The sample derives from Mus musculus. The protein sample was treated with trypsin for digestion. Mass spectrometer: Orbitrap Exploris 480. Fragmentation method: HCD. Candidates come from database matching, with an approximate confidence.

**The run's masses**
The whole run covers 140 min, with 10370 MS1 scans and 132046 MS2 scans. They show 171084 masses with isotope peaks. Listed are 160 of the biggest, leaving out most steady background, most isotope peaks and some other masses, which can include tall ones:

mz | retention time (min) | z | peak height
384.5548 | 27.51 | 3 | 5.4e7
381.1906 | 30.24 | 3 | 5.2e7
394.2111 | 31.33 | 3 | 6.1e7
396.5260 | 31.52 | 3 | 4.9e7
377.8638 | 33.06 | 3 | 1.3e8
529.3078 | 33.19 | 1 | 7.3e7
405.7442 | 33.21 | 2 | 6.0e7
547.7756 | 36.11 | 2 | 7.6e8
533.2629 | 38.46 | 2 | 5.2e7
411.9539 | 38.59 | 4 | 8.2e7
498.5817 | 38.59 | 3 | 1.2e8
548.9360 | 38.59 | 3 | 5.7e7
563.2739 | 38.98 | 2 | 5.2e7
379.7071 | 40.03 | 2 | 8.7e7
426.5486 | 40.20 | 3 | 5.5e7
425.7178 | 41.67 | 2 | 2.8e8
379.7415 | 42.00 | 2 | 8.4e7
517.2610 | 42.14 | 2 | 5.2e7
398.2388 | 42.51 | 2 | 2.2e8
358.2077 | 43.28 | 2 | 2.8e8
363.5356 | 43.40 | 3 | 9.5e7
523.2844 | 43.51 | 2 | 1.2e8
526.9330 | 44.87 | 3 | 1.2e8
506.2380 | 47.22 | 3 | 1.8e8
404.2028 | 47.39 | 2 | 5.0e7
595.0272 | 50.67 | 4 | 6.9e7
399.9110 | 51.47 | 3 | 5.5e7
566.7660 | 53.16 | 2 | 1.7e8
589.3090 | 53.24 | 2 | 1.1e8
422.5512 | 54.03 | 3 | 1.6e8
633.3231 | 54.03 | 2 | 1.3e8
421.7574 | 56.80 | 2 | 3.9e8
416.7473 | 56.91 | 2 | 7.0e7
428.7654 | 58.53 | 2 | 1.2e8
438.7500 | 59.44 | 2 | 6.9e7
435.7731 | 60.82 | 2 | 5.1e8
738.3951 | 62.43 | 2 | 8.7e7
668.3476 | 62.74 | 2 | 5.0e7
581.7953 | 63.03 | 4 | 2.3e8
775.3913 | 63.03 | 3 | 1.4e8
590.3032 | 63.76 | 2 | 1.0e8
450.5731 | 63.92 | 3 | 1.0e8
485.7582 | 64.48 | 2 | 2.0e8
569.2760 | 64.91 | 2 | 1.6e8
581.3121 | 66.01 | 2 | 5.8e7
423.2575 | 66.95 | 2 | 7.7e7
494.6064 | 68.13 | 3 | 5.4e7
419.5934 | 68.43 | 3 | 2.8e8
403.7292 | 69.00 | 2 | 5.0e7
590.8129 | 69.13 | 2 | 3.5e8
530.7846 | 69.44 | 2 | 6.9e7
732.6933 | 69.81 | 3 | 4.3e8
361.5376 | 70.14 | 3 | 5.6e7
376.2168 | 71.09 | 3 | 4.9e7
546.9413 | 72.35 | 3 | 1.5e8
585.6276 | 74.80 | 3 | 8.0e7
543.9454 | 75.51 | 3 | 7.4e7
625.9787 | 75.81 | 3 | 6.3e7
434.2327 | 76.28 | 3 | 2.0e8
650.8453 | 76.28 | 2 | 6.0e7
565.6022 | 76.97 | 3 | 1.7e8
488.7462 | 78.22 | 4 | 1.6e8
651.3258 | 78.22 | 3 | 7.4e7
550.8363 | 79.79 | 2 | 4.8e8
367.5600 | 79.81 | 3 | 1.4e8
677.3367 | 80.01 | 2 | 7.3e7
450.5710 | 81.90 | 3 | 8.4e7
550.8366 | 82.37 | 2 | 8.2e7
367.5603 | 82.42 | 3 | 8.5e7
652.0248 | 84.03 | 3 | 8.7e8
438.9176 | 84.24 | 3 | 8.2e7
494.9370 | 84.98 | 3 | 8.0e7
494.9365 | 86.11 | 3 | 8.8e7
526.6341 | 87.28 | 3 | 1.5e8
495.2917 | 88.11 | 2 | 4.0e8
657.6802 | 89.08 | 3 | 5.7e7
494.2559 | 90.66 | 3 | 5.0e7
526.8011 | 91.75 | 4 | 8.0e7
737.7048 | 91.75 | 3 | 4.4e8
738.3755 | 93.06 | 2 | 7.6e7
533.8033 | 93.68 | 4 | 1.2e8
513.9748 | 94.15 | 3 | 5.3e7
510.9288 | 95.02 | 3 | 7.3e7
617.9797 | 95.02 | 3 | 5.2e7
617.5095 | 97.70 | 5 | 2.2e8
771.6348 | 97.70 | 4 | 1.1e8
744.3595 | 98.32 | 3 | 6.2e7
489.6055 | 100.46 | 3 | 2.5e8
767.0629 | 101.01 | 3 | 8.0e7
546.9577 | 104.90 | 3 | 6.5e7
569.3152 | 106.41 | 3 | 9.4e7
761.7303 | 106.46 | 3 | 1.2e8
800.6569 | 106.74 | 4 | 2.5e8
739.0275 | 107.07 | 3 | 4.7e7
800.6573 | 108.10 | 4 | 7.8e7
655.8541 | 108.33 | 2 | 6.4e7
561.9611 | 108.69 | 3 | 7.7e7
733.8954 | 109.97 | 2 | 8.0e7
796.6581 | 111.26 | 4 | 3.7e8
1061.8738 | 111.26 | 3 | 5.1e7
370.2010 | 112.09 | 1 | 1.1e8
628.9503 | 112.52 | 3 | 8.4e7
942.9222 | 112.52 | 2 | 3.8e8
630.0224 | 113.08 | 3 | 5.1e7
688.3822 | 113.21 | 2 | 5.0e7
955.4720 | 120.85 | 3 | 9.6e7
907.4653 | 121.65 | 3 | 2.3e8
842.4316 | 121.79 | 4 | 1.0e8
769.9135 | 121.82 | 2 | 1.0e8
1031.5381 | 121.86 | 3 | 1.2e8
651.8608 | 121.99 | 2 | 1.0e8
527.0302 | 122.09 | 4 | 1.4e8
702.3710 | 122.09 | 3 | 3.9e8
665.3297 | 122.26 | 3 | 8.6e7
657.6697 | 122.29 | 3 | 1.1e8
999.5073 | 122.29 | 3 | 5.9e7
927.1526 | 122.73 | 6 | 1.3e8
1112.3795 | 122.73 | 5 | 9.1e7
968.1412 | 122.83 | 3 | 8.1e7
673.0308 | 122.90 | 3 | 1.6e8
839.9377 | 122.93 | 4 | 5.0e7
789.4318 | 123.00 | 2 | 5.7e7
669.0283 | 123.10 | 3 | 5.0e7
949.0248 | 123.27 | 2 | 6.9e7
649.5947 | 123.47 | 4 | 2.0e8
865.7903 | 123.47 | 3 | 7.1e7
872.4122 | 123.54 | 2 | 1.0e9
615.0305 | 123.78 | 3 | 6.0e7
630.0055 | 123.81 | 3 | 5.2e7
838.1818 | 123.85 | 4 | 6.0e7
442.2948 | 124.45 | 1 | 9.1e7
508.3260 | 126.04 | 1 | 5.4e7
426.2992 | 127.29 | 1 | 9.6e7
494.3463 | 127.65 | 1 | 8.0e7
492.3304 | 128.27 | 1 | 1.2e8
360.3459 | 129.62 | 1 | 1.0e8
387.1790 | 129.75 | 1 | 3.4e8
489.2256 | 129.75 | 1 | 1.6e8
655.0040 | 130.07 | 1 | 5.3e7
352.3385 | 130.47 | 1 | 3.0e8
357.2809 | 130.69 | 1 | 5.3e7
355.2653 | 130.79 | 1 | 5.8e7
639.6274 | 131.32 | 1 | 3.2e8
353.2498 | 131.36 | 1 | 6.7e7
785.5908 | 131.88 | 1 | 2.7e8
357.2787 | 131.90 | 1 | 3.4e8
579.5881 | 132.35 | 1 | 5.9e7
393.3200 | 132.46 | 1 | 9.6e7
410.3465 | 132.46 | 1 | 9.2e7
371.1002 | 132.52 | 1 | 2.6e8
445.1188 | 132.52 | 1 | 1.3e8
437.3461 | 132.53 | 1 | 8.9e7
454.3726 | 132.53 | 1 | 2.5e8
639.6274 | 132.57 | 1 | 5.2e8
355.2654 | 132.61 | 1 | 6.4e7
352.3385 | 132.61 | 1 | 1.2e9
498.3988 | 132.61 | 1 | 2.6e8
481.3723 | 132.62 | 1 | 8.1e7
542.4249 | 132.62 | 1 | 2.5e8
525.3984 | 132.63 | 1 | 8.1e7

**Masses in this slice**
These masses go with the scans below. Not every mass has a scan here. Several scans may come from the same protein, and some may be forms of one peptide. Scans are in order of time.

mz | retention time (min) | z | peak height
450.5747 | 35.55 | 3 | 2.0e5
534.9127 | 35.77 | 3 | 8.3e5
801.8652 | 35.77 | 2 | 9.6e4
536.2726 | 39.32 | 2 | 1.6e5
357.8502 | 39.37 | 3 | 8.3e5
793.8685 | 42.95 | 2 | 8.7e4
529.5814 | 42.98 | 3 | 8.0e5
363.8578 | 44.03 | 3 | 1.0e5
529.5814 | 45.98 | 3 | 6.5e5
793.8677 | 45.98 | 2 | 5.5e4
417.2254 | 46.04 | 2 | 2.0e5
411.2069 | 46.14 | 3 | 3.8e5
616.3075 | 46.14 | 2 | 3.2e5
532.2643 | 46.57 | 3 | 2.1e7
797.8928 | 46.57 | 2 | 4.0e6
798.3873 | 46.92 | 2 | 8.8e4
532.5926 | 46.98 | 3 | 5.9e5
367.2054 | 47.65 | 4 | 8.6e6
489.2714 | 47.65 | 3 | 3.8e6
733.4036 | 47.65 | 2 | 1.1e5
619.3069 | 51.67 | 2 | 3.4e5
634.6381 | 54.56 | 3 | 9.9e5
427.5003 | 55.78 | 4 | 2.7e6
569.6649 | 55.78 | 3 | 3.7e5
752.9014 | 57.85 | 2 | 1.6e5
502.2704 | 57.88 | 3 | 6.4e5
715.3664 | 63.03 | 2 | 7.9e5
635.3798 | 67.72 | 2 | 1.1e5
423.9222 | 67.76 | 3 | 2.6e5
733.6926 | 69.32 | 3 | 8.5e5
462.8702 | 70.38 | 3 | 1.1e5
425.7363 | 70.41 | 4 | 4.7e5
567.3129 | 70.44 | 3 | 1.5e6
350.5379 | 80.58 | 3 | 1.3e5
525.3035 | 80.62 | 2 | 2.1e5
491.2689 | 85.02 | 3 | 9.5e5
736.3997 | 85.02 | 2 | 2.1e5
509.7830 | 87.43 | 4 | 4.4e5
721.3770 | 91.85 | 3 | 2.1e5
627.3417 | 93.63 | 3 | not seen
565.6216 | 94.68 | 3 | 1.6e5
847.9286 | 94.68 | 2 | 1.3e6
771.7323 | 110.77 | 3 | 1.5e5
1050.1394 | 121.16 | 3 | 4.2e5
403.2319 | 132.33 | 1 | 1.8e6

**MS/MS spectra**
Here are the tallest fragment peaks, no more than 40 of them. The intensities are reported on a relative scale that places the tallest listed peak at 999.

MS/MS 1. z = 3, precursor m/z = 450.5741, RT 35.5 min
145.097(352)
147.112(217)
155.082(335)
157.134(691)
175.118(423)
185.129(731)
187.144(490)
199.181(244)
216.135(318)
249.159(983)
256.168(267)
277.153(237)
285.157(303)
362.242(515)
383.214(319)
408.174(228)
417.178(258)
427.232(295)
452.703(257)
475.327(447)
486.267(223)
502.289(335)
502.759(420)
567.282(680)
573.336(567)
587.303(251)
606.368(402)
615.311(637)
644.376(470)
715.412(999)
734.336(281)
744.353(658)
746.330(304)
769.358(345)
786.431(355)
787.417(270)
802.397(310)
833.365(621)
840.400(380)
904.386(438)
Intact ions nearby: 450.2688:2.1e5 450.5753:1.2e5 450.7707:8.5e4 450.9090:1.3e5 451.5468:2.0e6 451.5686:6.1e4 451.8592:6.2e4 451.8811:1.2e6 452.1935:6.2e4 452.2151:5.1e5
Best hit: LRDTEEMLSKK - 0.99
Source protein: Charged multivesicular body protein 4b (Chmp4b, Q9D8B3)
Explained peaks:
| m/z | ion |
|---|---|
| 147.11 | y_1 |
| 362.24 | y_3 |
| 475.33 | y_4 |
| 486.27 | b_4 |
| 606.37 | y_5 |
| 615.31 | b_5 |
| 744.35 | b_6 |

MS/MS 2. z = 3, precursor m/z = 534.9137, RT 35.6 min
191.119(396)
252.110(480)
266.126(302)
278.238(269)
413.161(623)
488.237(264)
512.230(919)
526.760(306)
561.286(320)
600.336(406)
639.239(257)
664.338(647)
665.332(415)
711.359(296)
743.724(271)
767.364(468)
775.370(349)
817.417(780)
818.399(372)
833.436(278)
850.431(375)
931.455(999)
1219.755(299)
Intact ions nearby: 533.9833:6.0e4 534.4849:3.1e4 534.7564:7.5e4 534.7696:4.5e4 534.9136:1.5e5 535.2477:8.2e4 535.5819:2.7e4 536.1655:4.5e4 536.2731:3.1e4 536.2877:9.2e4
Best hit: AGHM[+15.9949]VPSDQGEM[+15.9949]ALK - 0.90
Source protein: Retinoid-inducible serine carboxypeptidase (Scpep1, Q920A5)
Explained peaks:
| m/z | ion |
|---|---|
| 266.13 | b_3 |
| 413.16 | b_4 |
| 512.23 | b_5 |
| 600.34 | y_6-64 |
| 664.34 | y_6 |
| 775.37 | y_7-17 |

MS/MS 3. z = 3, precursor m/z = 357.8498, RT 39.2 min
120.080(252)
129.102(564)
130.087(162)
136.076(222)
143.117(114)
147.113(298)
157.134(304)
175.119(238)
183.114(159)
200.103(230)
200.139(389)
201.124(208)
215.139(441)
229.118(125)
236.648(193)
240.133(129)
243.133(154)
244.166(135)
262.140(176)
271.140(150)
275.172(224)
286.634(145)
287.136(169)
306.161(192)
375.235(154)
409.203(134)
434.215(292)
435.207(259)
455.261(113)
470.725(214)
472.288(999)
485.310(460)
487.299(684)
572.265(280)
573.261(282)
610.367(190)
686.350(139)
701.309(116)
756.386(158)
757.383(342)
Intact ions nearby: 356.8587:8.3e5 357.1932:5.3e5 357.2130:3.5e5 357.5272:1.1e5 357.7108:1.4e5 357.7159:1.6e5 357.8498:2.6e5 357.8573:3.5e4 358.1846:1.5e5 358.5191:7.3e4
Best hit: LEKEYFDK - 0.99
Source protein: NPC intracellular cholesterol transporter 1 (Npc1, O35604)
Explained peaks:
| m/z | ion |
|---|---|
| 120.08 | imm(F) |
| 129.10 | y_1-18 |
| 130.09 | y_1-17 |
| 136.08 | imm(Y) |
| 147.11 | y_1 |
| 215.14 | a_2 |
| 243.13 | b_2 |
| 262.14 | y_2 |
| 286.63 | y_4^2 |
| 409.20 | y_3 |
| 470.73 | y_7-18^2 |
| 572.27 | y_4 |
| 701.31 | y_5 |

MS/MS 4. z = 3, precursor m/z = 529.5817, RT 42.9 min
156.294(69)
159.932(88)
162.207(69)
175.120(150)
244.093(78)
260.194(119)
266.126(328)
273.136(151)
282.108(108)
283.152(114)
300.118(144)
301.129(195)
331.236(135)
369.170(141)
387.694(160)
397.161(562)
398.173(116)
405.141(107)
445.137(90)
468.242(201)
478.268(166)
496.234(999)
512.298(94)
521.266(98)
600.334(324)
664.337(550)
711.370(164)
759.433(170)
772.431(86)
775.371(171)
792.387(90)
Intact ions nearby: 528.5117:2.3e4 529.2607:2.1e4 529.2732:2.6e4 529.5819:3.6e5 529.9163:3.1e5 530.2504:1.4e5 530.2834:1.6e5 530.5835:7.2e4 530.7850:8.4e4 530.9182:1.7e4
Relative to scan 2, the neutral mass is about 16.00 Da lighter. Recurring here: scan 2's b_3 and y_6. Moved by the same mass: that scan's b_4 to 397.16, b_5 to 496.23.
Best hit: AGHMVPSDQGEM[+15.9949]ALK - 0.99
Source protein: Retinoid-inducible serine carboxypeptidase (Scpep1, Q920A5)
Explained peaks:
| m/z | ion |
|---|---|
| 244.09 | internal-DQ |
| 260.19 | y_2 |
| 266.13 | b_3 |
| 282.11 | internal-PSD-18 |
| 300.12 | internal-PSD |
| 331.24 | y_3 |
| 369.17 | a_4 |
| 387.69 | y_7-18^2 |
| 397.16 | b_4 |
| 398.17 | b_8^2 |
| 405.14 | internal-GEM[+15.9949]A |
| 478.27 | y_4 |
| 496.23 | b_5 |
| 600.33 | y_6-64 |
| 664.34 | y_6 |
| 775.37 | y_7-17 |
| 792.39 | y_7 |

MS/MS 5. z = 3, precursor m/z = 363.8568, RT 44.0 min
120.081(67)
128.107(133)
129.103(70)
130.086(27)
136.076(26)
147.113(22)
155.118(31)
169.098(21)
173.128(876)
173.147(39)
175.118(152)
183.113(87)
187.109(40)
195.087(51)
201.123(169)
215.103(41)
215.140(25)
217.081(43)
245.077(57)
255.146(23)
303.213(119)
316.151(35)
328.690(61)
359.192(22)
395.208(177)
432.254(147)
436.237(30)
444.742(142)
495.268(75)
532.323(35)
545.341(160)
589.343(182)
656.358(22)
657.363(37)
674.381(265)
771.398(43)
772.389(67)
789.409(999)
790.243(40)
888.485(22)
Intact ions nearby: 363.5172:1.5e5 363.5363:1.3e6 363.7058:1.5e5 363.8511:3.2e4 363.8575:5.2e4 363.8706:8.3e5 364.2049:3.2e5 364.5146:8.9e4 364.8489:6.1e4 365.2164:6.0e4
Best hit: NSVDELREK - 0.98
Source protein: Ubiquitin carboxyl-terminal hydrolase 47 (Usp47, Q8BY87)
Explained peaks:
| m/z | ion |
|---|---|
| 129.10 | y_1-18 |
| 130.09 | y_1-17 |
| 147.11 | y_1 |
| 169.10 | internal-SV-18 |
| 187.11 | internal-SV |
| 215.10 | internal-VD |
| 217.08 | internal-DE-28 |
| 245.08 | internal-DE |
| 328.69 | y_5-18^2 |
| 395.21 | y_6^2 |
| 432.25 | y_3 |
| 444.74 | y_7^2 |
| 545.34 | y_4 |
| 657.36 | y_5-17 |
| 674.38 | y_5 |
| 771.40 | y_6-18 |
| 772.39 | y_6-17 |
| 789.41 | y_6 |
| 888.49 | y_7 |

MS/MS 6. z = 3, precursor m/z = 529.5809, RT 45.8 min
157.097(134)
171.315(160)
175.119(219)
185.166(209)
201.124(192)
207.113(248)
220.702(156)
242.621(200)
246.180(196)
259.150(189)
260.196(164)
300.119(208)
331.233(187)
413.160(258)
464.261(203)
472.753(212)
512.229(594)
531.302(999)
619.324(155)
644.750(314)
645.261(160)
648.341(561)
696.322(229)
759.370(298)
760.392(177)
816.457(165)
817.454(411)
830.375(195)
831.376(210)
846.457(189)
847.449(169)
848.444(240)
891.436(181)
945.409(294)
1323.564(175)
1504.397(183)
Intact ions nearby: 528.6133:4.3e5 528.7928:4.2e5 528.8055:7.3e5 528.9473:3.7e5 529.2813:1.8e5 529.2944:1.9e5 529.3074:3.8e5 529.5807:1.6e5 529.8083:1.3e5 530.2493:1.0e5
Relative to scan 2, this peptide measures about 16.00 Da lighter. Shared peaks include scan 2's b_4 and b_5. Shifted by that mass: that scan's y_6 to 648.34.
Best hit: AGHM[+15.9949]VPSDQGEMALK - 0.90
Source protein: Retinoid-inducible serine carboxypeptidase (Scpep1, Q920A5)
Explained peaks:
| m/z | ion |
|---|---|
| 260.20 | y_2 |
| 300.12 | internal-PSD |
| 331.23 | y_3 |
| 413.16 | b_4 |
| 512.23 | b_5 |
| 648.34 | y_6 |
| 696.32 | b_7 |
| 759.37 | y_7-17 |
| 891.44 | y_8 |

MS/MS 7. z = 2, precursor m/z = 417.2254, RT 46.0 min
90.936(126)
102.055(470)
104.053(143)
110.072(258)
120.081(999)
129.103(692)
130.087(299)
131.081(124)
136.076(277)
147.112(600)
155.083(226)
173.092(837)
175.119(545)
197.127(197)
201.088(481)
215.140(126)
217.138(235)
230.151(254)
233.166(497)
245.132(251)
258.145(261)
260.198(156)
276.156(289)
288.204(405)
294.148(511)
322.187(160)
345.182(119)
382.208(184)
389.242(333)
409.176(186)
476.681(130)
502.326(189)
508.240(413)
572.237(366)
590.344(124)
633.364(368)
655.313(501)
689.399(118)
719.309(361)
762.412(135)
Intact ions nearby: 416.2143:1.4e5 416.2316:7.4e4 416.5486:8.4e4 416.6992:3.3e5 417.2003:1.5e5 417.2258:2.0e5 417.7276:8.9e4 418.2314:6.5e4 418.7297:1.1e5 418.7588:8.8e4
Best hit: AEMIIEK - 0.99
Source protein: Retinoid-inducible serine carboxypeptidase (Scpep1, Q920A5)
Explained peaks:
| m/z | ion |
|---|---|
| 102.06 | imm(E) |
| 104.05 | imm(M) |
| 129.10 | y_1-18 |
| 130.09 | y_1-17 |
| 147.11 | y_1 |
| 173.09 | a_2 |
| 201.09 | b_2 |
| 258.15 | y_2-18 |
| 276.16 | y_2 |
| 389.24 | y_3 |
| 502.33 | y_4 |
| 633.36 | y_5 |
| 762.41 | y_6 |

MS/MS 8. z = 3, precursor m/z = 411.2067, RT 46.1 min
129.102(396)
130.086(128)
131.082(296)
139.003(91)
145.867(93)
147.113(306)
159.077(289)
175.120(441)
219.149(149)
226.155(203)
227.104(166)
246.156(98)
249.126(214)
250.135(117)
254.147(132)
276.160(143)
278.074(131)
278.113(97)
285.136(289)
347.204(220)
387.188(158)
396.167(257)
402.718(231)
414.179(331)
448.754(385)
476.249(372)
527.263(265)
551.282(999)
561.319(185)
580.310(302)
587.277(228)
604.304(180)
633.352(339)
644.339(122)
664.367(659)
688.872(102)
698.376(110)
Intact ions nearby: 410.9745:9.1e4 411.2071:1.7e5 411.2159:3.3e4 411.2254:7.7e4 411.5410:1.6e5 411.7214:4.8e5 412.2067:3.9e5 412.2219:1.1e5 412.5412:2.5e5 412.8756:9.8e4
Best hit: HFEITQETAR - 0.99
Source protein: GEM-interacting protein (Gmip, Q6PGG2)
Explained peaks:
| m/z | ion |
|---|---|
| 175.12 | y_1 |
| 246.16 | y_2 |
| 285.14 | b_2 |
| 347.20 | y_3 |
| 396.17 | b_3-18 |
| 414.18 | b_3 |
| 476.25 | y_4 |
| 527.26 | b_4 |
| 587.28 | y_5-17 |
| 604.30 | y_5 |

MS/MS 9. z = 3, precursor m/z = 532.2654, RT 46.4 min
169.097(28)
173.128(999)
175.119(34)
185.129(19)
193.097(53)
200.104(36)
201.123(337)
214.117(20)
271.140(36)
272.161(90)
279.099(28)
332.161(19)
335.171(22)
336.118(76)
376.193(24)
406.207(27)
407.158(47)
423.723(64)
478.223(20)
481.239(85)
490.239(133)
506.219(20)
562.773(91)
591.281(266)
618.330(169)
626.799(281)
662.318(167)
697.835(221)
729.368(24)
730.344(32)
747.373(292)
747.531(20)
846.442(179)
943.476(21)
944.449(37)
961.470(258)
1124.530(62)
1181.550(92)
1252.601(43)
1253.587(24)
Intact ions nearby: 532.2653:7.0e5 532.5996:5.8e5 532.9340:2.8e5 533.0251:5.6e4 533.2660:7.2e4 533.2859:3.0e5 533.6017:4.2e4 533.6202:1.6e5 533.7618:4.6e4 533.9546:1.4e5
Best hit: SLAAAGYDVEKNNSR - 0.99
Source protein: Histone H1.1 (H1-1, P43275)
Explained peaks:
| m/z | ion |
|---|---|
| 173.13 | a_2 |
| 175.12 | y_1 |
| 185.13 | internal-LA |
| 200.10 | internal-AAG |
| 201.12 | b_2 |
| 214.12 | internal-AAA |
| 271.14 | internal-AAAG |
| 272.16 | b_3 |
| 279.10 | internal-YD |
| 336.12 | internal-GYD |
| 376.19 | y_3 |
| 407.16 | internal-AGYD |
| 423.72 | y_7^2 |
| 481.24 | y_8^2 |
| 490.24 | y_4 |
| 562.77 | y_9^2 |
| 591.28 | y_10^2 |
| 618.33 | y_5 |
| 626.80 | y_11^2 |
| 662.32 | y_12^2 |
| 697.84 | y_13^2 |
| 729.37 | y_6-18 |
| 730.34 | y_6-17 |
| 747.37 | y_6 |
| 846.44 | y_7 |
| 944.45 | y_8-17 |
| 961.47 | y_8 |
| 1124.53 | y_9 |
| 1181.55 | y_10 |
| 1252.60 | y_11 |

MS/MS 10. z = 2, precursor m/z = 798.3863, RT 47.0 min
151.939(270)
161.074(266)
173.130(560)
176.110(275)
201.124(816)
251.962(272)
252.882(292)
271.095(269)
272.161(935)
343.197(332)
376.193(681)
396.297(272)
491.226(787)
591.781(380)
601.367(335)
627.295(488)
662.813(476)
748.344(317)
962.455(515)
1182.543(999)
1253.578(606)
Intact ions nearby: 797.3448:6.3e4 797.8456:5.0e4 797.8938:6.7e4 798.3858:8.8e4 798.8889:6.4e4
Compared with scan 9, the neutral mass is about 0.98 Da heavier. Recurring here: that scan's b_2, b_3 and y_3. Shifted by that mass, divided by the ion's charge: scan 9's y_4 to 491.23, y_8 to 962.46, y_10 to 1182.54, y_10^2 to 591.78, y_11 to 1253.58.
Best hit: SLAAAGYDVEKN[+0.9840]NSR - 0.98
Source protein: Histone H1.1 (H1-1, P43275)
Explained peaks:
| m/z | ion |
|---|---|
| 173.13 | a_2 |
| 201.12 | b_2 |
| 272.16 | b_3 |
| 343.20 | b_4 |
| 376.19 | y_3 |
| 491.23 | y_4 |
| 591.78 | y_10^2 |
| 627.30 | y_11^2 |
| 662.81 | y_12^2 |
| 962.46 | y_8 |
| 1182.54 | y_10 |
| 1253.58 | y_11 |

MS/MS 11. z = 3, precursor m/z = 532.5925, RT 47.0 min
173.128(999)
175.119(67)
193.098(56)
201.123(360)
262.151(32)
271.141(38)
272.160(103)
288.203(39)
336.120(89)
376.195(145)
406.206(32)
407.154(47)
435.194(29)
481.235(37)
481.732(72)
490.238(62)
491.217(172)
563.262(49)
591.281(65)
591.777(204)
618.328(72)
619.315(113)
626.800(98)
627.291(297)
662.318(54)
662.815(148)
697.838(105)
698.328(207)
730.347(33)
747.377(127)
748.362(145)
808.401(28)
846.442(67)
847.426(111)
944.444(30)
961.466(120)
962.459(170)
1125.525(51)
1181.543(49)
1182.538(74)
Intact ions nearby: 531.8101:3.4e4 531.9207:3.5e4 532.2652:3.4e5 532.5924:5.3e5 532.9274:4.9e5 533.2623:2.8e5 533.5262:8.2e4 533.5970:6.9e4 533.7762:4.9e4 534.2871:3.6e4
The same neutral mass as scan 10, at another charge and at about the same time. The peaks in common include scan 10's b_3, y_3, y_4, y_8, y_10, y_10^2, y_11^2 and y_12^2.
Best hit: SLAAAGYDVEKN[+0.9840]NSR - 0.95
Source protein: Histone H1.1 (H1-1, P43275)
Explained peaks:
| m/z | ion |
|---|---|
| 173.13 | a_2 |
| 175.12 | y_1 |
| 201.12 | b_2 |
| 262.15 | y_2 |
| 271.14 | internal-AAAG |
| 272.16 | b_3 |
| 336.12 | internal-GYD |
| 376.20 | y_3 |
| 407.15 | internal-AGYD |
| 481.73 | y_8^2 |
| 491.22 | y_4 |
| 563.26 | y_9^2 |
| 591.78 | y_10^2 |
| 619.32 | y_5 |
| 627.29 | y_11^2 |
| 662.82 | y_12^2 |
| 698.33 | y_13^2 |
| 730.35 | y_6-18 |
| 748.36 | y_6 |
| 847.43 | y_7 |
| 944.44 | y_8-18 |
| 962.46 | y_8 |
| 1125.53 | y_9 |
| 1182.54 | y_10 |

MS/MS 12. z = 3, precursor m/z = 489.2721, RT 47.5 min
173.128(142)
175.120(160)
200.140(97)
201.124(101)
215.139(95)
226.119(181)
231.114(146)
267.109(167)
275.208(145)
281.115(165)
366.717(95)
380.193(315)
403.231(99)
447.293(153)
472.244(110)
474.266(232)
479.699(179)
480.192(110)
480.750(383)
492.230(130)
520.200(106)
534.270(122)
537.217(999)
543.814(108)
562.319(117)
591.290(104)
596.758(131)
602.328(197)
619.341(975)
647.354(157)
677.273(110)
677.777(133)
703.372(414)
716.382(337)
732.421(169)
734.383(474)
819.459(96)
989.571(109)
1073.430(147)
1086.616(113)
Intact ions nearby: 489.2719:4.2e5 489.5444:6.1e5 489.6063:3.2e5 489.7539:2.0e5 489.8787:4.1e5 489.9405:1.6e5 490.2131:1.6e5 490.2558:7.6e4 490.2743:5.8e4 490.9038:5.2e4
Best hit: IEHPGLSIGDTAKK - 0.99
Source protein: High mobility group protein B2 (Hmgb2, P30681)
Explained peaks:
| m/z | ion |
|---|---|
| 173.13 | internal-LS-28 |
| 200.14 | internal-AK |
| 201.12 | internal-LS |
| 215.14 | a_2 |
| 267.11 | internal-EH |
| 275.21 | y_2 |
| 366.72 | y_7^2 |
| 380.19 | b_3 |
| 447.29 | y_4 |
| 534.27 | b_5 |
| 543.81 | y_11^2 |
| 562.32 | y_5 |
| 619.34 | y_6 |
| 647.35 | b_6 |
| 732.42 | y_7 |
| 734.38 | b_7 |
| 819.46 | y_8 |
| 989.57 | y_10 |
| 1086.62 | y_11 |

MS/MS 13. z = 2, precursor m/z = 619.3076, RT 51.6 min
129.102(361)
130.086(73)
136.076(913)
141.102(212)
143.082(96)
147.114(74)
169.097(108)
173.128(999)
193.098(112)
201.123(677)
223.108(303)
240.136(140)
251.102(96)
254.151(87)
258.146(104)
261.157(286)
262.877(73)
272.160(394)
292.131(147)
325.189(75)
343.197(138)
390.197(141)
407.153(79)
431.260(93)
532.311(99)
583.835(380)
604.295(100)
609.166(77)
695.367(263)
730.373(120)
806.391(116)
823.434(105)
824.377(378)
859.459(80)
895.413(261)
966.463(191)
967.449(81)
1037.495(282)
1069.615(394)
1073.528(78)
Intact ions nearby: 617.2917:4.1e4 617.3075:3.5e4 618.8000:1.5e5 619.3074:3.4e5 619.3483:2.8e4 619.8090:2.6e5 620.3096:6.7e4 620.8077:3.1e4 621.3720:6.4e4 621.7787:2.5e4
Against scan 9, the neutral mass is about 357.17 Da lighter. Recurring here: that scan's b_2 and b_3. Moved by the same mass: scan 9's y_5 to 261.16 (y_2 here), y_6 to 390.20 (y_3 here), y_8 to 604.30 (y_5 here), y_10 to 824.38 (y_7 here), y_11 to 895.41 (y_8 here).
Best hit: SLAAAGYDVEKN - 0.99
Source protein: Histone H1.1 (H1-1, P43275)
Explained peaks:
| m/z | ion |
|---|---|
| 136.08 | imm(Y) |
| 143.08 | internal-AA |
| 173.13 | a_2 |
| 201.12 | b_2 |
| 240.14 | internal-EK-18 |
| 254.15 | b_3-18 |
| 258.15 | internal-EK |
| 261.16 | y_2 |
| 272.16 | b_3 |
| 292.13 | internal-AGY |
| 325.19 | b_4-18 |
| 343.20 | b_4 |
| 390.20 | y_3 |
| 407.15 | internal-AGYD |
| 604.30 | y_5 |
| 824.38 | y_7 |
| 895.41 | y_8 |
| 966.46 | y_9 |
| 1037.50 | y_10 |

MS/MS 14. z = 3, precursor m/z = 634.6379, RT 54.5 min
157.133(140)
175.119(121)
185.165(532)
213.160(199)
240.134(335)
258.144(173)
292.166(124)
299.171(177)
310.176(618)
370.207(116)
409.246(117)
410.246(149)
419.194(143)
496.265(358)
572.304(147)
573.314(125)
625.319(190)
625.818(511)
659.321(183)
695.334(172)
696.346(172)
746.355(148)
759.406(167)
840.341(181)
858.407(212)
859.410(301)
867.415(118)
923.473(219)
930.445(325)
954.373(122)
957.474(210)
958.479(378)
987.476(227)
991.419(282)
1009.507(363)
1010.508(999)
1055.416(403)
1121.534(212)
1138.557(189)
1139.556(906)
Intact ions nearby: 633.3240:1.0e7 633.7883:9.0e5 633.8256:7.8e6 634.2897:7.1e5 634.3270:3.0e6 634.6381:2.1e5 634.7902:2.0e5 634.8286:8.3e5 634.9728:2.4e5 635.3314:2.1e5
Best hit: LANALSEDTGPSSYPSHR - 0.90
Source protein: Chemerin-like receptor 1 (Cmklr1, P97468)
Explained peaks:
| m/z | ion |
|---|---|
| 157.13 | a_2 |
| 175.12 | y_1 |
| 299.17 | b_3 |
| 370.21 | b_4 |
| 496.27 | y_4 |
| 659.32 | y_5 |
| 746.36 | y_6 |
| 930.45 | y_8 |
| 987.48 | y_9 |
| 1138.56 | b_12-18 |

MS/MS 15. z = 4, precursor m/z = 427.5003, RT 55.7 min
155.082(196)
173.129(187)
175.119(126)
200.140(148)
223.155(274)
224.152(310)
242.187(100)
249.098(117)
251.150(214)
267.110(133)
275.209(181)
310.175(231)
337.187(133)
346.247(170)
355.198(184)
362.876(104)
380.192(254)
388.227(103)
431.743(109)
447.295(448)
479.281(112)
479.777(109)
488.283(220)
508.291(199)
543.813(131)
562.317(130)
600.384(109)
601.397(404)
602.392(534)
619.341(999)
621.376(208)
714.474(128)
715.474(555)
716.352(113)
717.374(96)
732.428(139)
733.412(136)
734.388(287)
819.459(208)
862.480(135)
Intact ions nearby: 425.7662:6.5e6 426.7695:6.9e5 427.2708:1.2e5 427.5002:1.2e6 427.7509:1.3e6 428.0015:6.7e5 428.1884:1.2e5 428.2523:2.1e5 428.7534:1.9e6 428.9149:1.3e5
Against scan 12, the neutral mass is about 241.18 Da heavier. Recurring here: scan 12's y_2, y_4, y_5, y_6, y_7, y_8 and y_11^2. Moved by the same mass: that scan's b_3 to 621.38 (b_5 here).
Best hit: IKIEHPGLSIGDTAKK - 0.99
Source protein: High mobility group protein B2 (Hmgb2, P30681)
Explained peaks:
| m/z | ion |
|---|---|
| 155.08 | internal-PG |
| 200.14 | internal-AK |
| 224.15 | y_4^2 |
| 242.19 | b_2 |
| 249.10 | internal-EH-18 |
| 267.11 | internal-EH |
| 275.21 | y_2 |
| 310.18 | y_6^2 |
| 346.25 | y_3 |
| 355.20 | internal-PGLS |
| 362.88 | y_11^3 |
| 380.19 | internal-IEH |
| 388.23 | b_7^2 |
| 447.30 | y_4 |
| 479.28 | b_9-18^2 |
| 479.78 | b_9-17^2 |
| 488.28 | b_9^2 |
| 508.29 | internal-KIEH |
| 543.81 | y_11^2 |
| 562.32 | y_5 |
| 619.34 | y_6 |
| 621.38 | b_5 |
| 732.43 | y_7 |
| 733.41 | y_14^2 |
| 819.46 | y_8 |

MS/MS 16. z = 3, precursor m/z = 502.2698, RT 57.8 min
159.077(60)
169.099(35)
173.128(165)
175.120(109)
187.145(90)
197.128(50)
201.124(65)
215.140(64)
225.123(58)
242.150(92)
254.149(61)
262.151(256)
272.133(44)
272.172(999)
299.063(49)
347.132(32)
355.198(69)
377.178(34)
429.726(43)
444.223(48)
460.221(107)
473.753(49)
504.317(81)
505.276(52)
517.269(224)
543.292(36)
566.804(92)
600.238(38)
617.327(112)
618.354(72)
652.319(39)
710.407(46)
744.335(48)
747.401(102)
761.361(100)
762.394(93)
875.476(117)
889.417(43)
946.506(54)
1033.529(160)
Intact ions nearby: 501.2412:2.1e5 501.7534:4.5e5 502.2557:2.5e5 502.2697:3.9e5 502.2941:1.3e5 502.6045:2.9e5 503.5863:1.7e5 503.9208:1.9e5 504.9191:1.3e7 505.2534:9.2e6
Best hit: GTITVSAQELKDSR - 0.99
Source protein: Copine-1 (Cpne1, Q8C166)
Explained peaks:
| m/z | ion |
|---|---|
| 159.08 | b_2 |
| 175.12 | y_1 |
| 254.15 | b_3-18 |
| 262.15 | y_2 |
| 355.20 | b_4-18 |
| 377.18 | y_3 |
| 473.75 | y_8^2 |
| 505.28 | y_4 |
| 517.27 | y_9^2 |
| 566.80 | y_10^2 |
| 617.33 | y_11^2 |
| 618.35 | y_5 |
| 747.40 | y_6 |
| 946.51 | y_8 |
| 1033.53 | y_9 |

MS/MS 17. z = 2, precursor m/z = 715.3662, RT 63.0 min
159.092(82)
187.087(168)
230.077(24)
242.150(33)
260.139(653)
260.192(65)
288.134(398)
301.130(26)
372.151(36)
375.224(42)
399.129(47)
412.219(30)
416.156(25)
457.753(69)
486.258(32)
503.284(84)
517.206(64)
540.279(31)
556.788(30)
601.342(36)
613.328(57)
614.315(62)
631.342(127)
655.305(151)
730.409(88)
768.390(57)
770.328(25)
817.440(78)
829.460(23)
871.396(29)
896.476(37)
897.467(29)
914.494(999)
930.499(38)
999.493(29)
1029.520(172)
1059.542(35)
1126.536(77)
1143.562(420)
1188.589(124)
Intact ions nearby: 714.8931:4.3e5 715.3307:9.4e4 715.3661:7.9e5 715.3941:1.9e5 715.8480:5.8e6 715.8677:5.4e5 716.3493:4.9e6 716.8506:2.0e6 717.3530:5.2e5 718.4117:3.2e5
Best hit: LQEETLDQQLGR - 0.90
Source protein: NPC intracellular cholesterol transporter 1 (Npc1, O35604)
Explained peaks:
| m/z | ion |
|---|---|
| 242.15 | b_2 |
| 601.34 | y_5 |
| 829.46 | y_7 |
| 930.50 | y_8 |
| 1059.54 | y_9 |
| 1188.59 | y_10 |

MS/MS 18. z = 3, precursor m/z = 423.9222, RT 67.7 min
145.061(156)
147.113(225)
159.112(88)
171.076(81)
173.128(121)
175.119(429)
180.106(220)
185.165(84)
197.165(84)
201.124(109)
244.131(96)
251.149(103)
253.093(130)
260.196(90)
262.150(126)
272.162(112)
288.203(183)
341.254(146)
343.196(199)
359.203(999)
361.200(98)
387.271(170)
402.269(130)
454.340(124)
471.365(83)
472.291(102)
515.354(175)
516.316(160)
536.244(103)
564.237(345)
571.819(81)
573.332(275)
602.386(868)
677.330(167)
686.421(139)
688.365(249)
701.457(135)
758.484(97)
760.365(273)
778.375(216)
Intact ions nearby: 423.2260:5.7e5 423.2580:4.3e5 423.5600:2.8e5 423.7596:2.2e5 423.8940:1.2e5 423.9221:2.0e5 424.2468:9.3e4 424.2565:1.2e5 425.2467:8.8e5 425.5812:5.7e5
Best hit: KLVLQGDEVLR - 0.99
Source protein: GEM-interacting protein (Gmip, Q6PGG2)
Explained peaks:
| m/z | ion |
|---|---|
| 175.12 | y_1 |
| 288.20 | y_2 |
| 341.25 | b_3 |
| 387.27 | y_3 |
| 454.34 | b_4 |
| 516.32 | y_4 |
| 688.37 | y_6 |
Further peaks fit a co-eluting peptide: SGVSLAALK/2 at m/z 423.26, with b_2 145.06, y_1 147.11, b_3 244.13, y_2 260.20, y_4 402.27, y_5 515.35, y_6 602.39, y_7 701.46

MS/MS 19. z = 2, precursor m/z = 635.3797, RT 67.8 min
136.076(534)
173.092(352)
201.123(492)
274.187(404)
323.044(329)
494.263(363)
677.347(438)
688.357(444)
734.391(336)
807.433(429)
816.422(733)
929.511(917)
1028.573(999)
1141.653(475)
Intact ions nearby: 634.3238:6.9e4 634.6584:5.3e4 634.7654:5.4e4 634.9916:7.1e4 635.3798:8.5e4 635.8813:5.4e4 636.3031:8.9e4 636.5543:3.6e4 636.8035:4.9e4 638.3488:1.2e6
Best hit: KLVLQGDEVLR - 0.99
Source protein: GEM-interacting protein (Gmip, Q6PGG2)
Explained peaks:
| m/z | ion |
|---|---|
| 688.36 | y_6 |
| 816.42 | y_7 |
| 929.51 | y_8 |
| 1028.57 | y_9 |
| 1141.65 | y_10 |

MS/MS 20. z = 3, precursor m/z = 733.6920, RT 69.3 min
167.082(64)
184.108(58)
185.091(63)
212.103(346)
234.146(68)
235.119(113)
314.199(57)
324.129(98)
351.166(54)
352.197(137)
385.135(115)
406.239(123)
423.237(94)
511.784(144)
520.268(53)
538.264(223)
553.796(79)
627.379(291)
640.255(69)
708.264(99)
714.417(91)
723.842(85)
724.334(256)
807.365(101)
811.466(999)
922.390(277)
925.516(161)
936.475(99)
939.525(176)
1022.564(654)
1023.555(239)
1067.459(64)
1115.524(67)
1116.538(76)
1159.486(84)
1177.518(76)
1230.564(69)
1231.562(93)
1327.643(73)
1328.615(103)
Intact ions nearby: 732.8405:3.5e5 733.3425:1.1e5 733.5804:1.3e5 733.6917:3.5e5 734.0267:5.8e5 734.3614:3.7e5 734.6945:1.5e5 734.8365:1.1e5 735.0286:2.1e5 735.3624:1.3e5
Best hit: TLHADPGDDPGTPNPSPEIIR - 0.99
Source protein: GEM-interacting protein (Gmip, Q6PGG2)
Explained peaks:
| m/z | ion |
|---|---|
| 167.08 | internal-PS-18 |
| 184.11 | internal-PN-28 |
| 185.09 | internal-PS |
| 212.10 | internal-PN |
| 314.20 | y_5^2 |
| 324.13 | internal-HAD |
| 352.20 | b_3 |
| 385.14 | internal-DPGD |
| 406.24 | y_7^2 |
| 423.24 | b_4 |
| 511.78 | y_9^2 |
| 538.26 | b_5 |
| 553.80 | y_10-17^2 |
| 627.38 | y_5 |
| 714.42 | y_6 |
| 807.37 | b_8 |
| 811.47 | y_7 |
| 922.39 | b_9 |
| 925.52 | y_8 |
| 1022.56 | y_9 |
| 1159.49 | b_12-18 |
| 1177.52 | b_12 |

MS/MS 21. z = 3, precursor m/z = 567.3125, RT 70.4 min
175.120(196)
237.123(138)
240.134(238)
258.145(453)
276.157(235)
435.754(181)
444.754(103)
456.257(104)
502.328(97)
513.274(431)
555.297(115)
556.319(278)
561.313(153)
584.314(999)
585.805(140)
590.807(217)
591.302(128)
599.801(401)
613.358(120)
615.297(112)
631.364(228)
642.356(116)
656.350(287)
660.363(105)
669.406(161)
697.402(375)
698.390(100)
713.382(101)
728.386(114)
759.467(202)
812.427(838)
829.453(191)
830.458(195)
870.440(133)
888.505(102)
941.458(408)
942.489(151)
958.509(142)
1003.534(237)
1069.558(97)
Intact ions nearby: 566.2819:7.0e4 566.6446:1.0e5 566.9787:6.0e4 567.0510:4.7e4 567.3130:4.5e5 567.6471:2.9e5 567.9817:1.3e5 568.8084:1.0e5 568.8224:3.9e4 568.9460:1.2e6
Best hit: RDLAGALDEKELIEK - 0.99
Source protein: ADP-ribosylation factor-like protein 8A (Arl8a, Q8VEH3)
Explained peaks:
| m/z | ion |
|---|---|
| 258.15 | y_2-18 |
| 276.16 | y_2 |
| 435.75 | y_7-18^2 |
| 444.75 | y_7^2 |
| 456.26 | b_4 |
| 502.33 | y_4 |
| 513.27 | b_5 |
| 556.32 | a_6 |
| 561.31 | prec-18^3 |
| 584.31 | b_6 |
| 585.81 | y_10-17^2 |
| 590.81 | b_11-18^2 |
| 591.30 | b_11-17^2 |
| 599.80 | b_11^2 |
| 613.36 | y_5-18 |
| 631.36 | y_5 |
| 656.35 | b_12^2 |
| 669.41 | a_7 |
| 697.40 | b_7 |
| 759.47 | y_6 |
| 812.43 | b_8 |
| 888.51 | y_7 |
| 941.46 | b_9 |
| 1003.53 | y_8 |
| 1069.56 | b_10 |

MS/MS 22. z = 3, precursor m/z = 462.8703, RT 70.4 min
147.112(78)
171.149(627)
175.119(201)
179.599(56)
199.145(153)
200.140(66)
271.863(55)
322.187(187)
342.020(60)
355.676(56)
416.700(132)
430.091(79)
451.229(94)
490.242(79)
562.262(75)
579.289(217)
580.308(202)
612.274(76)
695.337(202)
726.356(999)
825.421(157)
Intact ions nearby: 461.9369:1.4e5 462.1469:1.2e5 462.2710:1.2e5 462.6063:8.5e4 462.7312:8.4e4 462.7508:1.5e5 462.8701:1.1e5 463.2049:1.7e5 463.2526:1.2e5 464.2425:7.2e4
Best hit: YDEFHDYLER - 0.99
Source protein: Ubiquitin carboxyl-terminal hydrolase 47 (Usp47, Q8BY87)
Explained peaks:
| m/z | ion |
|---|---|
| 175.12 | y_1 |
| 416.70 | y_6^2 |
| 490.24 | y_7^2 |
| 580.31 | y_4 |
| 612.27 | y_9^2 |
| 695.34 | y_5 |
Further peaks fit a co-eluting peptide: VVFQEFR/2 at m/z 462.75, with b_2 199.15, y_2 322.19, y_3 451.23, y_4 579.29, y_5 726.36, y_6 825.42

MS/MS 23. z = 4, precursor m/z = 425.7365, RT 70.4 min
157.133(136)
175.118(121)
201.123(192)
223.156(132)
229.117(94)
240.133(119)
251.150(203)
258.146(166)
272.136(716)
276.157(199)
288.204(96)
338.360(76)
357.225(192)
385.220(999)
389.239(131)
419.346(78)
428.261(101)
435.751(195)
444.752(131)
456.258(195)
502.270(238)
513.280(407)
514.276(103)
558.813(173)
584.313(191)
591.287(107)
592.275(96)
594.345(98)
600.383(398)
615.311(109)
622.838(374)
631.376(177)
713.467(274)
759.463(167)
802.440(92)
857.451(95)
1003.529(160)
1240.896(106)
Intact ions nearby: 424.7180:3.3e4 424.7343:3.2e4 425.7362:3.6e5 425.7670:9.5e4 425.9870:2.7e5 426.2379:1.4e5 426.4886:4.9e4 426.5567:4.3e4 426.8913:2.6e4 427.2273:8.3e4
Same neutral mass as scan 21, at another charge and at about the same time. Shared peaks include scan 21's b_4, b_5, b_6, y_2, y_5, y_6, y_7^2 and y_8.
Best hit: RDLAGALDEKELIEK - 0.99
Source protein: ADP-ribosylation factor-like protein 8A (Arl8a, Q8VEH3)
Explained peaks:
| m/z | ion |
|---|---|
| 201.12 | internal-DL-28 |
| 229.12 | internal-DL |
| 258.15 | y_2-18 |
| 272.14 | b_2 |
| 276.16 | y_2 |
| 357.23 | a_3 |
| 385.22 | b_3 |
| 389.24 | y_3 |
| 428.26 | a_4 |
| 435.75 | y_7-18^2 |
| 444.75 | y_7^2 |
| 456.26 | b_4 |
| 502.27 | y_8^2 |
| 513.28 | b_5 |
| 558.81 | y_9^2 |
| 584.31 | b_6 |
| 591.29 | b_11-17^2 |
| 622.84 | y_11^2 |
| 631.38 | y_5 |
| 759.46 | y_6 |
| 1003.53 | y_8 |

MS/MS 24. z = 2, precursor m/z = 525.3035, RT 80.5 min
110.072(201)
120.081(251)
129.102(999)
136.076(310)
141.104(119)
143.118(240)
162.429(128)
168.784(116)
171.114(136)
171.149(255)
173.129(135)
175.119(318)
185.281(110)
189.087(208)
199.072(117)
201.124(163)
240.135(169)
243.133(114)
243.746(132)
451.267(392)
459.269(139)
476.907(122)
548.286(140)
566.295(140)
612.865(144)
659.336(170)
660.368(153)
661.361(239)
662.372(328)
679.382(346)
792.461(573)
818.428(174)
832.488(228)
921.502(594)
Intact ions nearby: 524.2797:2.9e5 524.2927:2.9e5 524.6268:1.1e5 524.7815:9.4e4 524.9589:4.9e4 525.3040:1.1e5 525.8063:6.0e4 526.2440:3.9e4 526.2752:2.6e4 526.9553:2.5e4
Best hit: KELIDYLR - 0.99
Source protein: Serine palmitoyltransferase 2 (Sptlc2, P97363)
Explained peaks:
| m/z | ion |
|---|---|
| 136.08 | imm(Y) |
| 175.12 | y_1 |
| 240.14 | b_2-18 |
| 451.27 | y_3 |
| 548.29 | y_4-18 |
| 566.30 | y_4 |
| 661.36 | y_5-18 |
| 679.38 | y_5 |
| 792.46 | y_6 |
| 921.50 | y_7 |

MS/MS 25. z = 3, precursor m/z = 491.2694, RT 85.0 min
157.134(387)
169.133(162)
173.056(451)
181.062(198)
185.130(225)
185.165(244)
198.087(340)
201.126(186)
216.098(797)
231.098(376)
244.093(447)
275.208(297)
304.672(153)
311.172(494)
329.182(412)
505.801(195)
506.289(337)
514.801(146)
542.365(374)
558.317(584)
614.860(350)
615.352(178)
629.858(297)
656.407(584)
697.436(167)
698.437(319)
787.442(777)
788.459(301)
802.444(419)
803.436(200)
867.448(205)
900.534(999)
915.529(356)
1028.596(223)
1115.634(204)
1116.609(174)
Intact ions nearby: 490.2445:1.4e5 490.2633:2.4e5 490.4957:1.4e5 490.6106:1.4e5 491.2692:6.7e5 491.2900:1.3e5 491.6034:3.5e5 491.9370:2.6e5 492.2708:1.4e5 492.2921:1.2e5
Best hit: GDALSQLMNGPIKK - 0.99
Source protein: Retinoid-inducible serine carboxypeptidase (Scpep1, Q920A5)
Explained peaks:
| m/z | ion |
|---|---|
| 157.13 | internal-AL-28 |
| 173.06 | b_2 |
| 185.13 | internal-AL |
| 201.13 | internal-LS |
| 216.10 | a_3 |
| 244.09 | b_3 |
| 275.21 | y_2 |
| 311.17 | internal-LSQ-18 |
| 329.18 | internal-LSQ |
| 506.29 | y_9-17^2 |
| 514.80 | y_9^2 |
| 542.37 | y_5 |
| 558.32 | y_10^2 |
| 614.86 | y_11^2 |
| 656.41 | y_6 |
| 787.44 | y_7 |
| 900.53 | y_8 |
| 1028.60 | y_9 |
| 1115.63 | y_10 |

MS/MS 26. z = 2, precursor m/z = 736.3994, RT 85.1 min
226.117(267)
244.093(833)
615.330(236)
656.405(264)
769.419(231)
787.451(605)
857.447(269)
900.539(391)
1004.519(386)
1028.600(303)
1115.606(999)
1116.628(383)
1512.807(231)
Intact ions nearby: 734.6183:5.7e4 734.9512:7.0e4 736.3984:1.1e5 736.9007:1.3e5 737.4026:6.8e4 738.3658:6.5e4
The same neutral mass as scan 25, at another charge and at about the same time. The peaks in common include that scan's b_3, y_6, y_7, y_8 and y_9.
Best hit: GDALSQLMNGPIKK - 0.90
Source protein: Retinoid-inducible serine carboxypeptidase (Scpep1, Q920A5)
Explained peaks:
| m/z | ion |
|---|---|
| 244.09 | b_3 |
| 656.41 | y_6 |
| 787.45 | y_7 |
| 900.54 | y_8 |
| 1028.60 | y_9 |
| 1115.61 | y_10 |

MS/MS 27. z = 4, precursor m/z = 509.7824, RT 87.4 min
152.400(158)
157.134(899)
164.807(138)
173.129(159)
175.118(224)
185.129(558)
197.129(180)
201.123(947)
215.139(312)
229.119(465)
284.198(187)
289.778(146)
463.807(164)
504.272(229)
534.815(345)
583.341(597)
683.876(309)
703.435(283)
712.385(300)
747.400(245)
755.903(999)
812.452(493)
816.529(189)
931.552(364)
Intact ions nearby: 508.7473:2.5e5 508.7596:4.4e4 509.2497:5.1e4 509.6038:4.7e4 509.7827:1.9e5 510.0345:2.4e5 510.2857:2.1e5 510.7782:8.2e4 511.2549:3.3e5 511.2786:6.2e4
Best hit: ALVELSGNSPHDITSVLKR - 0.99
Source protein: GEM-interacting protein (Gmip, Q6PGG2)
Explained peaks:
| m/z | ion |
|---|---|
| 157.13 | a_2 |
| 173.13 | internal-LS-28 |
| 175.12 | y_1 |
| 185.13 | b_2 |
| 197.13 | internal-IT-18 |
| 201.12 | internal-LS |
| 215.14 | internal-IT |
| 229.12 | internal-VE |
| 284.20 | b_3 |
| 504.27 | y_14^3 |
| 534.82 | y_9^2 |
| 583.34 | y_10^2 |
| 683.88 | y_12^2 |
| 703.44 | y_6 |
| 712.39 | y_13^2 |
| 747.40 | y_14-17^2 |
| 755.90 | y_14^2 |
| 812.45 | y_15^2 |
| 816.53 | y_7 |
| 931.55 | y_8 |

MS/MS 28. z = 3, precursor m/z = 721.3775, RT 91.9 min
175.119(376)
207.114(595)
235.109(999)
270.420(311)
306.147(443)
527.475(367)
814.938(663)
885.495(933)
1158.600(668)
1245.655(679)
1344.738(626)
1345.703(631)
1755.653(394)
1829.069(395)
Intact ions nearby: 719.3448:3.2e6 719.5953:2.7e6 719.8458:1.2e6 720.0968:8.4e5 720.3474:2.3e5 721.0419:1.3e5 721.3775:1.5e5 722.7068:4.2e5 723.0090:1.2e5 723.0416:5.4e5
Best hit: YAAIDPSVVSAEELEVQKGR via the M+1 peak - 0.90
Source protein: Maspardin (Spg21, Q9CQC8)
Explained peaks:
| m/z | ion |
|---|---|
| 175.12 | y_1 |
| 207.11 | a_2 |
| 235.11 | b_2 |
| 306.15 | b_3 |
| 1158.60 | y_10 |
| 1245.66 | y_11 |
| 1344.74 | y_12 |

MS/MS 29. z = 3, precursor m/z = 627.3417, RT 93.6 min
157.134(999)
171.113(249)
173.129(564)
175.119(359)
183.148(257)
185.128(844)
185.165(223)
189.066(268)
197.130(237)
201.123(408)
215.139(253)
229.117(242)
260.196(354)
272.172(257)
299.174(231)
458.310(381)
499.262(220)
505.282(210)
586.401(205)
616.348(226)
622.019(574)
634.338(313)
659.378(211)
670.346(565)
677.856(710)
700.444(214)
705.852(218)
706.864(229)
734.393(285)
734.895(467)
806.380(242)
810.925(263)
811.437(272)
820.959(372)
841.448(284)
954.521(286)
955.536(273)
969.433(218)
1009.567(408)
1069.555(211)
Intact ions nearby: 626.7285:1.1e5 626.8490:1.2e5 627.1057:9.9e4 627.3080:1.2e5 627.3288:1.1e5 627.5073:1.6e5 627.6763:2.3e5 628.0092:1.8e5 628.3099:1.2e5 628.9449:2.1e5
Against scan 27, this peptide measures about 156.10 Da lighter. Shared peaks include scan 27's b_2. Shifted by that mass, divided by the ion's charge: scan 27's y_10^2 to 505.28 (y_9^2 here), y_13^2 to 634.34 (y_12^2 here), y_14^2 to 677.86 (y_13^2 here), y_15^2 to 734.39 (y_14^2 here).
Best hit: ALVELSGNSPHDITSVLK - 0.90
Source protein: GEM-interacting protein (Gmip, Q6PGG2)
Explained peaks:
| m/z | ion |
|---|---|
| 157.13 | a_2 |
| 185.13 | b_2 |
| 215.14 | y_4-17^2 |
| 260.20 | y_2 |
| 505.28 | y_9^2 |
| 634.34 | y_12^2 |
| 677.86 | y_13^2 |
| 734.39 | y_14^2 |
| 734.90 | y_14^2 13C |
| 810.93 | b_16^2 |
| 1009.57 | y_9 |

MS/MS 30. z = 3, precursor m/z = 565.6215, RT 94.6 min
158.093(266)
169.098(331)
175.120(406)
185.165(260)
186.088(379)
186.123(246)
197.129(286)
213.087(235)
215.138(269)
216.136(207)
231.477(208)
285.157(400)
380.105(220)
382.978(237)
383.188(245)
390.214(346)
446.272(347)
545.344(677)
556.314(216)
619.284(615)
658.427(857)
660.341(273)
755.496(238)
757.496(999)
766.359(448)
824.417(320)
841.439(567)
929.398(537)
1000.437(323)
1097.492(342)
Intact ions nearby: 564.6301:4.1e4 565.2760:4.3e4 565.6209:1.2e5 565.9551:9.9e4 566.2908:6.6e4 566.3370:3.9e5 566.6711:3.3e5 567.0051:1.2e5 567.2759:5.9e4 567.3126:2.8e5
Best hit: NAVITVPAYFNDSQR - 0.99
Source protein: Stress-70 protein, mitochondrial (Hspa9, P38647) (or a close relative)
Explained peaks:
| m/z | ion |
|---|---|
| 158.09 | a_2 |
| 175.12 | y_1 |
| 186.09 | b_2 |
| 285.16 | b_3 |
| 390.21 | y_3 |
| 619.28 | y_5 |
| 766.36 | y_6 |
| 929.40 | y_7 |
| 1000.44 | y_8 |
| 1097.49 | y_9 |

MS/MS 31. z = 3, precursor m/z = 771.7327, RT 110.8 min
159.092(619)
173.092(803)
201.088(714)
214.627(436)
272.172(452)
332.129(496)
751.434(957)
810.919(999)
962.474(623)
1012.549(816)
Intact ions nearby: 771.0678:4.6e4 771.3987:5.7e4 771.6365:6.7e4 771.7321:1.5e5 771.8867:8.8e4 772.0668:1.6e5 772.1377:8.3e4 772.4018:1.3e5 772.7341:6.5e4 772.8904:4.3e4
Best hit: AEMIIEKNTDGVNFYNILTK - 0.60; none of these - 0.40
Source protein: Retinoid-inducible serine carboxypeptidase (Scpep1, Q920A5), if the peptide is right
Explained peaks:
| m/z | ion |
|---|---|
| 173.09 | a_2 |
| 201.09 | b_2 |
| 332.13 | b_3 |
| 751.43 | y_6 |
| 1012.55 | y_8 |

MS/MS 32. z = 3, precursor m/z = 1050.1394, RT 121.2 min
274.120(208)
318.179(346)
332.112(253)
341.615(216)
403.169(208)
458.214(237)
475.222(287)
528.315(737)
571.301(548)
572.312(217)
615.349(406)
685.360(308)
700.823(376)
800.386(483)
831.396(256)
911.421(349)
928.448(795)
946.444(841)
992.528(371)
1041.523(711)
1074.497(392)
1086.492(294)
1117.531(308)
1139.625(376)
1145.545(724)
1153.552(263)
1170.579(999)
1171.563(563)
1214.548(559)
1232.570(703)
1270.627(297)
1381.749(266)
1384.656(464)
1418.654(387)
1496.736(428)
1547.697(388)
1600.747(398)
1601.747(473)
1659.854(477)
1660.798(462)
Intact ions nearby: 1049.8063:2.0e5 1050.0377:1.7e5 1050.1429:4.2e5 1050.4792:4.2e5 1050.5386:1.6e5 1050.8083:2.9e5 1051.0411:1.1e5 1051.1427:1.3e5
Best hit: WRDLPYDQASWESEDVEIQDYDLFK via the M+1 peak - 0.50; none of these - 0.50
Source protein: Chromodomain-helicase-DNA-binding protein 4 (Chd4, Q6PDQ2), if the peptide is right
Explained peaks:
| m/z | ion |
|---|---|
| 274.12 | internal-SW |
| 332.11 | internal-SED |
| 458.21 | b_3 |
| 571.30 | b_4 |
| 685.36 | y_5 |
| 700.82 | b_11-18^2 |
| 800.39 | y_6 |
| 911.42 | y_7-17 |
| 928.45 | y_7 |
| 946.44 | b_7 |
| 1041.52 | y_8 |
| 1074.50 | b_8 |
| 1145.55 | b_9 |
| 1153.55 | y_9-17 |
| 1170.58 | y_9 |
| 1214.55 | b_10-18 |
| 1232.57 | b_10 |
| 1384.66 | y_11 |
| 1418.65 | b_11 |
| 1547.70 | b_12 |
| 1600.75 | y_13 |
| 1601.75 | y_13 13C |

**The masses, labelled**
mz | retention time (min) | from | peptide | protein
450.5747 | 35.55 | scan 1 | LRDTEEMLSKK | Chmp4b
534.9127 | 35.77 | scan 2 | AGHM[+15.9949]VPSDQGEM[+15.9949]ALK | Scpep1
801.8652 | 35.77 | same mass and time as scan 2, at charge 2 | AGHM[+15.9949]VPSDQGEM[+15.9949]ALK | Scpep1
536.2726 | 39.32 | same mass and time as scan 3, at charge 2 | LEKEYFDK | Npc1
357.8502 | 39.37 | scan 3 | LEKEYFDK | Npc1
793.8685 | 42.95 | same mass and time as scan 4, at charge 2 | AGHMVPSDQGEM[+15.9949]ALK | Scpep1
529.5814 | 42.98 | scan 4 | AGHMVPSDQGEM[+15.9949]ALK | Scpep1
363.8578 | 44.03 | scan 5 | NSVDELREK | Usp47
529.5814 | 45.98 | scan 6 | AGHM[+15.9949]VPSDQGEMALK | Scpep1
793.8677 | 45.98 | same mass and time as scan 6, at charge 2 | AGHM[+15.9949]VPSDQGEMALK | Scpep1
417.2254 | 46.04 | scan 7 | AEMIIEK | Scpep1
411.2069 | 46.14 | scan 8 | HFEITQETAR | Gmip
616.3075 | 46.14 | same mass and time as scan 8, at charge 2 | HFEITQETAR | Gmip
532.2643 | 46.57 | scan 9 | SLAAAGYDVEKNNSR | H1-1
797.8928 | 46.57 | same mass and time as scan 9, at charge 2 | SLAAAGYDVEKNNSR | H1-1
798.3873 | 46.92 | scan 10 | SLAAAGYDVEKN[+0.9840]NSR | H1-1
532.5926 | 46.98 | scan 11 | SLAAAGYDVEKN[+0.9840]NSR | H1-1
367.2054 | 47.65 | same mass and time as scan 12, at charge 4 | IEHPGLSIGDTAKK | Hmgb2
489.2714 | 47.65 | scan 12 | IEHPGLSIGDTAKK | Hmgb2
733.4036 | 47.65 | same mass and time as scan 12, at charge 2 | IEHPGLSIGDTAKK | Hmgb2
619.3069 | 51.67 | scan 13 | SLAAAGYDVEKN | H1-1
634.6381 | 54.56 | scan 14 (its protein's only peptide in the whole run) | LANALSEDTGPSSYPSHR | Cmklr1 (rests on one peptide)
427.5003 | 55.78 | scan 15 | IKIEHPGLSIGDTAKK | Hmgb2
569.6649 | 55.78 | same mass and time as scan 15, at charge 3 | IKIEHPGLSIGDTAKK | Hmgb2
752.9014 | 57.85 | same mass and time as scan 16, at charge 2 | GTITVSAQELKDSR | Cpne1
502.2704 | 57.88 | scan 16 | GTITVSAQELKDSR | Cpne1
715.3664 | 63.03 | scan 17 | LQEETLDQQLGR | Npc1
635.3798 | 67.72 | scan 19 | KLVLQGDEVLR | Gmip
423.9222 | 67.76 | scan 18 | KLVLQGDEVLR | Gmip
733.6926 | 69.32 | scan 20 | TLHADPGDDPGTPNPSPEIIR | Gmip
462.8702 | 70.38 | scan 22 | YDEFHDYLER | Usp47
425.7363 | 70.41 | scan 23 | RDLAGALDEKELIEK | Arl8a
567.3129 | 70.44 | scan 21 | RDLAGALDEKELIEK | Arl8a
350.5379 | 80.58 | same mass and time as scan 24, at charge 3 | KELIDYLR | Sptlc2
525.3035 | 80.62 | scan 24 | KELIDYLR | Sptlc2
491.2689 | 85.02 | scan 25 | GDALSQLMNGPIKK | Scpep1
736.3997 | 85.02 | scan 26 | GDALSQLMNGPIKK | Scpep1
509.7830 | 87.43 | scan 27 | ALVELSGNSPHDITSVLKR | Gmip
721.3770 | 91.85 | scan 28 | YAAIDPSVVSAEELEVQKGR via the M+1 peak | Spg21
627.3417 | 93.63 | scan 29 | ALVELSGNSPHDITSVLK | Gmip
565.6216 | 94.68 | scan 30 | NAVITVPAYFNDSQR | Hspa9 (or a close relative)
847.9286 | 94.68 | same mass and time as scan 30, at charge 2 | NAVITVPAYFNDSQR | Hspa9 (or a close relative)
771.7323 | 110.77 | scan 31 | AEMIIEKNTDGVNFYNILTK (uncertain) | Scpep1, if the peptide is right
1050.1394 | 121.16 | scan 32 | WRDLPYDQASWESEDVEIQDYDLFK via the M+1 peak (uncertain) | Chd4, if the peptide is right
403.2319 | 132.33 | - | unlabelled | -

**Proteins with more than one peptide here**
- Scans 2, 4, 6, 7, 25 and 26: 3 peptides of Retinoid-inducible serine carboxypeptidase (Scpep1, Q920A5). These scans cover residues 256-262, 306-319 and 429-443 of its 452 residues. Scan 31 may belong here too.
- Scans 3 and 17: 2 peptides of NPC intracellular cholesterol transporter 1 (Npc1, O35604). These scans cover residues 390-397 and 715-726 of its 1277 residues.
- Scans 5 and 22: 2 peptides of Ubiquitin carboxyl-terminal hydrolase 47 (Usp47, Q8BY87). These scans cover residues 661-670 and 1251-1259 of its 1376 residues.
- Scans 8, 18, 19, 20, 27 and 29: 5 peptides of GEM-interacting protein (Gmip, Q6PGG2). These scans cover residues 302-312, 606-624, 648-668 and 934-943 of its 971 residues.
- Scans 9, 10, 11 and 13: 2 peptides of Histone H1.1 (H1-1, P43275). These scans cover residues 67-81 of its 213 residues.
- Scans 12 and 15: 2 peptides of High mobility group protein B2 (Hmgb2, P30681). These scans cover residues 113-128 of its 210 residues.